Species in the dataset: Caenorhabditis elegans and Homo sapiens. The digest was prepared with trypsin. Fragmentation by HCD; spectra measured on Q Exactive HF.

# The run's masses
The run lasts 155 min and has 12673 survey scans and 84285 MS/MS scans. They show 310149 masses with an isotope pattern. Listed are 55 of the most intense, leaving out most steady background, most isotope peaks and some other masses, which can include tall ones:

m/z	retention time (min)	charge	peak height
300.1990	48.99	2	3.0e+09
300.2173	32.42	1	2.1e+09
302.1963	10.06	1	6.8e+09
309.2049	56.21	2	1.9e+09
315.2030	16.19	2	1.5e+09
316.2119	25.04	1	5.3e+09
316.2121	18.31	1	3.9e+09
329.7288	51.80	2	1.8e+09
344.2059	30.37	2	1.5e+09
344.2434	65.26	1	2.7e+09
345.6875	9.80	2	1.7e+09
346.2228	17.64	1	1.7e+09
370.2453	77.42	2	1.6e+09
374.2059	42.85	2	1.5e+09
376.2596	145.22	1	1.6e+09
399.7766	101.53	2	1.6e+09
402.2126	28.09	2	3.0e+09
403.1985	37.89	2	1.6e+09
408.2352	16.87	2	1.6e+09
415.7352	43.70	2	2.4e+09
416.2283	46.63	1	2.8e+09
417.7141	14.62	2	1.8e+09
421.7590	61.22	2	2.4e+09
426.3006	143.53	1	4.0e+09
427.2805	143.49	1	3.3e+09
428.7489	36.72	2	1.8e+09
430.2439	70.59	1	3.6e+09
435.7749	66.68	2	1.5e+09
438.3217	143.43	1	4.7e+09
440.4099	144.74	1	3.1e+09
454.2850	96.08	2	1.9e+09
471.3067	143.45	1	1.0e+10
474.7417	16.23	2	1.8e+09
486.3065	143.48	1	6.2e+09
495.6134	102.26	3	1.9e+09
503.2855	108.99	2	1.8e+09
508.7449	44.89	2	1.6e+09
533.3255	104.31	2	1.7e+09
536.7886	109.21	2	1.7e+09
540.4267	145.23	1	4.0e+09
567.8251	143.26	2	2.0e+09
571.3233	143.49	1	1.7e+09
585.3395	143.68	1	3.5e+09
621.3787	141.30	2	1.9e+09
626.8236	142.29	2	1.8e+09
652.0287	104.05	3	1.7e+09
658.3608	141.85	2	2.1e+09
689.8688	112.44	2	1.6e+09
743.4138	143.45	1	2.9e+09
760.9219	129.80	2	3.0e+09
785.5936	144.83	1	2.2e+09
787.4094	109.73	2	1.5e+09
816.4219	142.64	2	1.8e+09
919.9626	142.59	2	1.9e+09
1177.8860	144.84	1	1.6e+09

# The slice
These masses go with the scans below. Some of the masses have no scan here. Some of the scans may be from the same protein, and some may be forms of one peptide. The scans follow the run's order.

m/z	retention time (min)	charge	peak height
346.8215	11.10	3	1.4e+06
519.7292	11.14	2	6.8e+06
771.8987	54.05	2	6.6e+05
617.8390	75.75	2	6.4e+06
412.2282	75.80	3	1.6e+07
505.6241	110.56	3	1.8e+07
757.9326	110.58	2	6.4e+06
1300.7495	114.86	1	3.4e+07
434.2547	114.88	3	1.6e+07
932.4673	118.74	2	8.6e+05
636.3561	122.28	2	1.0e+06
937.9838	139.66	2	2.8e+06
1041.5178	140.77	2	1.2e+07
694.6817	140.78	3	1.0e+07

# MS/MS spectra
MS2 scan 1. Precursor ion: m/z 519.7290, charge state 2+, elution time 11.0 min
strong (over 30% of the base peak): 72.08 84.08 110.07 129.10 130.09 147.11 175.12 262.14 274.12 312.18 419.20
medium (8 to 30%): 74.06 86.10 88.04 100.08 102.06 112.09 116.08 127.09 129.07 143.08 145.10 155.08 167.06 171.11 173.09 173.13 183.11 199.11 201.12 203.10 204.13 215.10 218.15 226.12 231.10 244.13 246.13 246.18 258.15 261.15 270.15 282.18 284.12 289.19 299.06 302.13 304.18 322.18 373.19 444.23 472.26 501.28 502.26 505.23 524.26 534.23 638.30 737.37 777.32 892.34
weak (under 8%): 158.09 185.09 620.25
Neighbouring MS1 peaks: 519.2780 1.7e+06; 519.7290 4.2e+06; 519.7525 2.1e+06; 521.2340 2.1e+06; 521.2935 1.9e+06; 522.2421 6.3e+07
Identified fragments: 84.08 imm. K-NH3; 88.04 imm. D; 112.09 imm. R-NH3; 129.10 y(1)-H2O; 130.09 y(1)-NH3; 147.11 y(1); 244.13 y(2)-H2O; 262.14 y(2); 304.18 b(2); 419.20 b(3); 505.23 y(5); 534.23 b(4); 620.25 y(6); 777.32 b(7); 892.34 b(8)
Potential peptides:
  RFN[Deamidated]DAGDDK (0.99)
From: ATP synthase subunit alpha, mitochondrial (atp-1, Q9XXK1)

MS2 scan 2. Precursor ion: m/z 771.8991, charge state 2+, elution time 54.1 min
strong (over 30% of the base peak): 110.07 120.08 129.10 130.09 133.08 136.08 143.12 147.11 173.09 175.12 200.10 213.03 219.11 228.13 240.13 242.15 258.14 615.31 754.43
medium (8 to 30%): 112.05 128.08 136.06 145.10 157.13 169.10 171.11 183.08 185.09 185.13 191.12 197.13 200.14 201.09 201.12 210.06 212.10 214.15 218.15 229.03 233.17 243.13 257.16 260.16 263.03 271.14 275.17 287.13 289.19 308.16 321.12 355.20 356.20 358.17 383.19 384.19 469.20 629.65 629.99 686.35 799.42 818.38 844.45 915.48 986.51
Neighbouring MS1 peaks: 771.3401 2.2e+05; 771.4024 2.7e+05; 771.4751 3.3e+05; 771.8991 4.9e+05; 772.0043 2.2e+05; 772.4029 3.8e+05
Identified fragments: 129.10 y(1)-H2O; 130.09 y(1)-NH3; 147.11 y(1); 183.08 b(2)-NH3; 200.10 b(2); 200.14 y(2)-H2O; 201.12 y(2)-NH3; 218.15 y(2); 271.14 b(3); 289.19 y(3); 358.17 b(4); 469.20 b(6)-NH3; 844.45 y(9); 915.48 y(10); 986.51 y(11)
Potential peptides:
  AQASGAAAAAAVNAEAAK (0.99)
From: WW domain-containing protein (tcer-1, Q95PX7)

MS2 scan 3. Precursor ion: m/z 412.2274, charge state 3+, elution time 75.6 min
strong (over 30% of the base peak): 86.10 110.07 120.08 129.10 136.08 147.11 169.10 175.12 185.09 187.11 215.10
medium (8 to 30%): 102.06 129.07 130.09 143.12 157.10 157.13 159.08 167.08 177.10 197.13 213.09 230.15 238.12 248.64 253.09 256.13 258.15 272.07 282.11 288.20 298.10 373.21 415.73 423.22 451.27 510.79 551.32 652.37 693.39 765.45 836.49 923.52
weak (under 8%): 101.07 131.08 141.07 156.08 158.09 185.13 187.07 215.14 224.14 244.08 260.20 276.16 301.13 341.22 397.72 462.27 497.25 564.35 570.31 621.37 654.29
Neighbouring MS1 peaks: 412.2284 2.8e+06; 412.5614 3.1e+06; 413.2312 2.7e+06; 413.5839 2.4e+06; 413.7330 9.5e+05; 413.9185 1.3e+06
Identified fragments: 86.10 imm. L/I; 102.06 imm. E; 120.08 imm. F; 129.10 y(1)-H2O; 130.09 y(1)-NH3; 147.11 y(1); 187.11 a(2); 215.10 b(2); 238.12 internal-PSA-H2O; 256.13 internal-PSA; 258.15 y(2)-H2O; 276.16 y(2); 373.21 internal-SAIT; 423.22 y(3); 462.27 y(8) 2+; 510.79 y(9) 2+; 551.32 y(4); 652.37 y(5); 765.45 y(6); 836.49 y(7); 923.52 y(8)
Potential peptides:
  VDPSAITKFEK (0.99)
From: ATP synthase subunit alpha, mitochondrial (atp-1, Q9XXK1)

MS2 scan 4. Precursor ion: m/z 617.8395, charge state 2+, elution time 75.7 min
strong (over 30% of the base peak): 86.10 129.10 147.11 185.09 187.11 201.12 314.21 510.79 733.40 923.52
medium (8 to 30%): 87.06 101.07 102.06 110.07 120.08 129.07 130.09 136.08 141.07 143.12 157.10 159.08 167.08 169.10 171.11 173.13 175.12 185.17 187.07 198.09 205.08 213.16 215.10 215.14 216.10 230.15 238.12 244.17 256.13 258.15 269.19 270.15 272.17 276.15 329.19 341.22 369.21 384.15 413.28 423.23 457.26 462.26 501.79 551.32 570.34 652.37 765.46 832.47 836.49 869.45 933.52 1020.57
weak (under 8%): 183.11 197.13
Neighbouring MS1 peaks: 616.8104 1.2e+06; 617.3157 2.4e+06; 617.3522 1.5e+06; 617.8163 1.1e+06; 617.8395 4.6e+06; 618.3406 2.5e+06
Same neutral mass as scan 3, in a different charge state and at about the same time. Shared peaks include that scan's y(3), y(4), y(5), y(6), y(7), y(8), y(8) 2+ and y(9) 2+.
Identified fragments: 86.10 imm. L/I; 102.06 imm. E; 120.08 imm. F; 129.10 y(1)-H2O; 130.09 y(1)-NH3; 147.11 y(1); 187.11 a(2); 215.10 b(2); 238.12 internal-PSA-H2O; 256.13 internal-PSA; 258.15 y(2)-H2O; 276.15 y(2); 369.21 internal-PSAI; 423.23 y(3); 462.26 y(8) 2+; 501.79 y(9)-H2O 2+; 510.79 y(9) 2+; 551.32 y(4); 652.37 y(5); 765.46 y(6); 836.49 y(7); 923.52 y(8); 1020.57 y(9)
Potential peptides:
  VDPSAITKFEK (0.99)
From: ATP synthase subunit alpha, mitochondrial (atp-1, Q9XXK1)

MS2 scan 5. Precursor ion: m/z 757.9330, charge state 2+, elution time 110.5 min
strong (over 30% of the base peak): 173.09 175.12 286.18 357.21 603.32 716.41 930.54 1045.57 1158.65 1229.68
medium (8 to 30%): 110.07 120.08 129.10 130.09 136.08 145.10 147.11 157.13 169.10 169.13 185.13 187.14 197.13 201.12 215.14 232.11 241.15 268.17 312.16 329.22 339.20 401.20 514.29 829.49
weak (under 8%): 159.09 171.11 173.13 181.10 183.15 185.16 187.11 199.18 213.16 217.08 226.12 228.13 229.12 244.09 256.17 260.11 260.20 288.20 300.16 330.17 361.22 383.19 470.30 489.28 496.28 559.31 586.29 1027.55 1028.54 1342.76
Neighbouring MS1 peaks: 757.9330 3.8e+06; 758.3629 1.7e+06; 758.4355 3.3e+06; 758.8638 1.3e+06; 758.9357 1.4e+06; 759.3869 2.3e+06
Identified fragments: 145.10 a(2); 157.13 internal-AI-CO; 173.09 b(2); 175.12 y(1); 185.13 internal-AI; 187.14 internal-TI-CO; 197.13 internal-TI-H2O; 201.12 internal-ID-CO; 215.14 internal-TI; 217.08 internal-DT; 228.13 internal-IN; 229.12 internal-ID; 256.17 internal-AIA; 268.17 b(3)-H2O; 286.18 b(3); 300.16 internal-AID; 312.16 internal-IDT-H2O; 329.22 a(4); 330.17 internal-IDT; 339.20 b(4)-H2O; 357.21 b(4); 361.22 y(2); 401.20 internal-AIDT; 470.30 b(5); 489.28 y(3); 586.29 y(4)-NH3; 603.32 y(4); 716.41 y(5); 829.49 y(6); 930.54 y(7); 1027.55 y(8)-H2O; 1028.54 y(8)-NH3; 1045.57 y(8); 1158.65 y(9); 1229.68 y(10); 1342.76 y(11)
Potential peptides:
  TAIAIDTIINQK[Carboxymethyl]R (0.75)
From: ATP synthase subunit alpha, mitochondrial (atp-1, Q9XXK1), if the peptide is right

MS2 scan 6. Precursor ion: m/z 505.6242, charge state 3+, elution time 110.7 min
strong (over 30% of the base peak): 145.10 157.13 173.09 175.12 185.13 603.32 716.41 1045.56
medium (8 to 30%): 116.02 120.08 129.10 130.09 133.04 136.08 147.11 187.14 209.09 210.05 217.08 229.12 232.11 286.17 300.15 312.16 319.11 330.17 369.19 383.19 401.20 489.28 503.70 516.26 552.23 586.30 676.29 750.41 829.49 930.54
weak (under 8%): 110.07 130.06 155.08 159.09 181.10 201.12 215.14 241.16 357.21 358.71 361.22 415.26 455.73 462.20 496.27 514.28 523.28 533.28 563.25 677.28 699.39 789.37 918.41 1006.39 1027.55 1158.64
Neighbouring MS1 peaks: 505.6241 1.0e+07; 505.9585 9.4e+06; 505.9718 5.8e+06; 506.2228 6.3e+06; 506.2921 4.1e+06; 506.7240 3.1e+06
Identified fragments: 145.10 a(2); 155.08 b(2)-H2O; 157.13 internal-AI-CO; 173.09 b(2); 175.12 y(1); 185.13 internal-AI; 187.14 internal-TI-CO; 201.12 internal-ID-CO; 215.14 internal-TI; 217.08 internal-DT; 229.12 internal-ID; 286.17 b(3); 300.15 internal-AID; 312.16 internal-IDT-H2O; 330.17 internal-IDT; 357.21 b(4); 358.71 y(5) 2+; 361.22 y(2); 401.20 internal-AIDT; 489.28 y(3); 514.28 y(8)-H2O 2+; 523.28 y(8) 2+; 586.30 y(4)-NH3; 603.32 y(4); 699.39 y(5)-NH3; 716.41 y(5); 829.49 y(6); 930.54 y(7); 1027.55 y(8)-H2O; 1045.56 y(8); 1158.64 y(9)
Potential peptides:
  TAIAIDTIINQK[Carboxymethyl]R (0.75)
From: ATP synthase subunit alpha, mitochondrial (atp-1, Q9XXK1), if the peptide is right

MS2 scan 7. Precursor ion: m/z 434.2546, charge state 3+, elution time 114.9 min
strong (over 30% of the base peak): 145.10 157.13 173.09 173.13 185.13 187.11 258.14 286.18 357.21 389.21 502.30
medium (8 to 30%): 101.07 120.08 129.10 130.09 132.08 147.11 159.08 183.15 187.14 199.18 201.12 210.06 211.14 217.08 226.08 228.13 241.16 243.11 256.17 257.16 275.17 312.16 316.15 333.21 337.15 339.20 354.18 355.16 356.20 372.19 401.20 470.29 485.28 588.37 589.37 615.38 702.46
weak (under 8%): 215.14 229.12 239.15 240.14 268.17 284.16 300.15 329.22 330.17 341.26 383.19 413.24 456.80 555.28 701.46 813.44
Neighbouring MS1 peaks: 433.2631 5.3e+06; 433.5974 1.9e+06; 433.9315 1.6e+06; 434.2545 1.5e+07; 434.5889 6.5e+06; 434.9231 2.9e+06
Identified fragments: 101.07 imm. Q; 129.10 y(1)-H2O; 130.09 y(1)-NH3; 145.10 a(2); 147.11 y(1); 157.13 internal-AI-CO; 173.09 b(2); 185.13 internal-AI; 187.14 internal-TI-CO; 201.12 internal-ID-CO; 215.14 internal-TI; 217.08 internal-DT; 228.13 internal-IN; 229.12 internal-ID; 243.11 internal-NQ; 256.17 internal-AIA; 257.16 y(2)-H2O; 258.14 y(2)-NH3; 268.17 b(3)-H2O; 275.17 y(2); 286.18 b(3); 300.15 internal-AID; 312.16 internal-IDT-H2O; 329.22 a(4); 330.17 internal-IDT; 339.20 b(4)-H2O; 357.21 b(4); 372.19 y(3)-NH3; 389.21 y(3); 401.20 internal-AIDT; 413.24 internal-IAID; 470.29 b(5); 485.28 y(4)-NH3; 502.30 y(4); 615.38 y(5); 813.44 y(7)-H2O
Potential peptides:
  TAIAIDTIINQK (0.99)
From: ATP synthase subunit alpha, mitochondrial (atp-1, Q9XXK1)

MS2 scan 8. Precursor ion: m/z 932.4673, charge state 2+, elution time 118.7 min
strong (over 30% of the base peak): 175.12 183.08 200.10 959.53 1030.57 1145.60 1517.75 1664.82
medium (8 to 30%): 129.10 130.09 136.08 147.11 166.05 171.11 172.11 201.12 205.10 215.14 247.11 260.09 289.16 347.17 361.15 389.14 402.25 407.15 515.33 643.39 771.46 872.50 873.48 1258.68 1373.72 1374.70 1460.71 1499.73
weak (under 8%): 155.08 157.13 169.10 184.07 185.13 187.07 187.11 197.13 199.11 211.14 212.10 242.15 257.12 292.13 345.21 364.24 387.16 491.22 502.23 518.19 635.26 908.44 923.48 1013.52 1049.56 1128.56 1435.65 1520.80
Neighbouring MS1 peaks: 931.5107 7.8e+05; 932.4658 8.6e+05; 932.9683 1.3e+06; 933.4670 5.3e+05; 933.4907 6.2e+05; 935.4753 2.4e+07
Identified fragments: 172.11 a(2); 175.12 y(1); 183.08 b(2)-NH3; 187.07 internal-DA; 200.10 b(2); 205.10 internal-FG; 242.15 internal-QL; 257.12 internal-QQ; 260.09 internal-GSD; 289.16 y(2); 292.13 internal-FGS; 347.17 b(3); 387.16 b(4)-NH3; 402.25 y(3); 407.15 internal-FGSD; 491.22 b(5); 515.33 y(4); 643.39 y(5); 771.46 y(6); 872.50 y(7); 959.53 y(8); 1013.52 y(9)-NH3; 1030.57 y(9); 1128.56 y(10)-NH3; 1145.60 y(10); 1258.68 y(11); 1373.72 y(12); 1460.71 y(13); 1499.73 y(14)-H2O; 1517.75 y(14); 1664.82 y(15)
Potential peptides:
  AQFGSDLDASTQQLLNR (0.99)
From: ATP synthase subunit alpha, mitochondrial (atp-1, Q9XXK1)

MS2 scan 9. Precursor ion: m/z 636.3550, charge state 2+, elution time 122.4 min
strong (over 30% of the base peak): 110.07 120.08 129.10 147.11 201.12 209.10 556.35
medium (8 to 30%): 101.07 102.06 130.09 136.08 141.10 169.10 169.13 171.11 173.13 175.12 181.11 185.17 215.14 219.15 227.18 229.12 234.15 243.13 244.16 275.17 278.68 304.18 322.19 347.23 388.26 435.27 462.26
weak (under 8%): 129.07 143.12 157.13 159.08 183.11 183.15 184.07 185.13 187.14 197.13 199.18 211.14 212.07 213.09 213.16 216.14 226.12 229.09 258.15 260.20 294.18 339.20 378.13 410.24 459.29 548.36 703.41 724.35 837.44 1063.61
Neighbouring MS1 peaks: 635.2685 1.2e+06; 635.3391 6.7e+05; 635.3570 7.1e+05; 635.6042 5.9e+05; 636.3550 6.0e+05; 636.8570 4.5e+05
Identified fragments: 110.07 imm. H; 120.08 imm. F; 129.10 y(1)-H2O; 130.09 y(1)-NH3; 147.11 y(1); 157.13 internal-AL-CO; 173.13 internal-LS-CO; 181.11 a(2); 183.11 internal-LS-H2O; 185.13 internal-AL; 199.18 internal-LI-CO; 201.12 internal-LS; 209.10 b(2); 216.14 y(2)-H2O; 227.18 internal-LI; 229.12 internal-DL; 234.15 y(2); 304.18 b(3)-H2O; 322.19 b(3); 347.23 y(3); 378.13 internal-FDD; 435.27 b(4); 462.26 y(4); 548.36 b(5); 724.35 y(6); 837.44 y(7); 1063.61 y(9)
Potential peptides:
  HALIIFDDLSK (0.99)
From: ATP synthase subunit alpha, mitochondrial (atp-1, Q9XXK1)

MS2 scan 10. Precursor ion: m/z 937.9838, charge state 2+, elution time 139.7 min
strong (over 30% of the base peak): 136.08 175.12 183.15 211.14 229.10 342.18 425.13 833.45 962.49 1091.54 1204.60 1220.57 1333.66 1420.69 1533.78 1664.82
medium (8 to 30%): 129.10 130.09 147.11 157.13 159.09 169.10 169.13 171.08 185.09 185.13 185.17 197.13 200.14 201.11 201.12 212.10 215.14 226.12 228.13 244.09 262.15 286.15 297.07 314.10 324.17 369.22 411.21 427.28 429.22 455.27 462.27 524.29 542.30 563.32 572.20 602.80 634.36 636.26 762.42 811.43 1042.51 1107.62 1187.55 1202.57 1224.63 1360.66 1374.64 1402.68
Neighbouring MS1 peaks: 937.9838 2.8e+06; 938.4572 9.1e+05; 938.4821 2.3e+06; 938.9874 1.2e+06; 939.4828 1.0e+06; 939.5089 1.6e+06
Identified fragments: 175.12 y(1); 183.15 a(2); 201.11 internal-PM-CO; 201.12 internal-LS; 211.14 b(2); 229.10 internal-PM; 262.15 y(2); 324.17 b(3)-H2O; 342.18 b(3); 427.28 a(4); 429.22 internal-PMLS; 455.27 b(4); 462.27 y(4); 524.29 b(5)-H2O; 542.30 b(5); 563.32 y(5); 634.36 y(6); 762.42 y(7); 833.45 y(8); 962.49 y(9); 1042.51 b(9); 1091.54 y(10); 1202.57 y(11)-H2O; 1220.57 y(11); 1333.66 y(12); 1402.68 y(13)-H2O; 1420.69 y(13); 1533.78 y(14); 1664.82 y(15)
Potential peptides:
  LPMLSLEEEAQATSLSR (0.99)
From: CaDmium Responsive (cdr-7, G5EBH4)

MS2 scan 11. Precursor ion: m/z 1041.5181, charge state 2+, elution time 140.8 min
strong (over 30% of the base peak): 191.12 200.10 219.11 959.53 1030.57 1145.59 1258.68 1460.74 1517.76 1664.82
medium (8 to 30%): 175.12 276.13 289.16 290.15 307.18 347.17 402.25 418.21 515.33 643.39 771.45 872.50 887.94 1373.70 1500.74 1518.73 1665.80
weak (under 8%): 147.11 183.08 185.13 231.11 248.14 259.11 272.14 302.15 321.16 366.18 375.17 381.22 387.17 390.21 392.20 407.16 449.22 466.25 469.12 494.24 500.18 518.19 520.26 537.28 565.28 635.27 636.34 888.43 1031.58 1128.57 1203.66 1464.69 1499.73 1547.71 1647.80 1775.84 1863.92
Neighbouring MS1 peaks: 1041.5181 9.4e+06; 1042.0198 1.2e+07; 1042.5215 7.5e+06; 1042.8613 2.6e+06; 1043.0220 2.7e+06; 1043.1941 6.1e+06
Against scan 8, the neutral mass is about 218.10 Da heavier. Recurring here: that scan's y(8), y(9), y(10), y(11), y(12), y(13), y(14) and y(15). Shifted by that mass: that scan's b(2) to 418.21 (b(4) here), b(3) to 565.28 (b(5) here).
Identified fragments: 175.12 y(1); 191.12 a(2); 200.10 internal-AQ; 219.11 b(2); 248.14 internal-QF-CO; 272.14 b(3)-H2O; 276.13 internal-QF; 289.16 y(2); 290.15 b(3); 347.17 internal-FAQ; 390.21 a(4); 402.25 y(3); 407.16 internal-FGSD; 418.21 b(4); 494.24 internal-FAQF; 515.33 y(4); 537.28 a(5); 565.28 b(5); 643.39 y(5); 771.45 y(6); 872.50 y(7); 887.94 y(16)-H2O 2+; 888.43 y(16)-NH3 2+; 959.53 y(8); 1030.57 y(9); 1128.57 y(10)-NH3; 1145.59 y(10); 1258.68 y(11); 1373.70 y(12); 1460.74 y(13); 1499.73 y(14)-H2O; 1500.74 y(14)-NH3; 1517.76 y(14); 1647.80 y(15)-NH3; 1664.82 y(15); 1863.92 y(17)
Potential peptides:
  AFAQFGSDLDASTQQLLNR (0.99)
From: ATP synthase subunit alpha, mitochondrial (atp-1, Q9XXK1)

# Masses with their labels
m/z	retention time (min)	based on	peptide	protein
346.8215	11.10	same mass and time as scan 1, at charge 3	RFN[Deamidated]DAGDDK	atp-1
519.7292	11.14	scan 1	RFN[Deamidated]DAGDDK	atp-1
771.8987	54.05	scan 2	AQASGAAAAAAVNAEAAK	tcer-1
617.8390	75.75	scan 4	VDPSAITKFEK	atp-1
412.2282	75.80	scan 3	VDPSAITKFEK	atp-1
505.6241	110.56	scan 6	TAIAIDTIINQK[Carboxymethyl]R (uncertain)	atp-1, if the peptide is right
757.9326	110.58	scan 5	TAIAIDTIINQK[Carboxymethyl]R (uncertain)	atp-1, if the peptide is right
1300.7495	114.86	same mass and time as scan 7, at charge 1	TAIAIDTIINQK	atp-1
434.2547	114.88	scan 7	TAIAIDTIINQK	atp-1
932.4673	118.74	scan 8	AQFGSDLDASTQQLLNR	atp-1
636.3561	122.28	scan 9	HALIIFDDLSK	atp-1
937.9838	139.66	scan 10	LPMLSLEEEAQATSLSR	cdr-7
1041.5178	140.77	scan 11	AFAQFGSDLDASTQQLLNR	atp-1
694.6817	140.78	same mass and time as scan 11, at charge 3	AFAQFGSDLDASTQQLLNR	atp-1

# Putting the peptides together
- Scans 1, 3, 4, 7, 8, 9 and 11: 6 peptides of ATP synthase subunit alpha, mitochondrial (atp-1, Q9XXK1). These scans cover residues 204-224, 291-301, 430-448 and 484-494 of its 538 residues. Scans 5 and 6 may belong here too.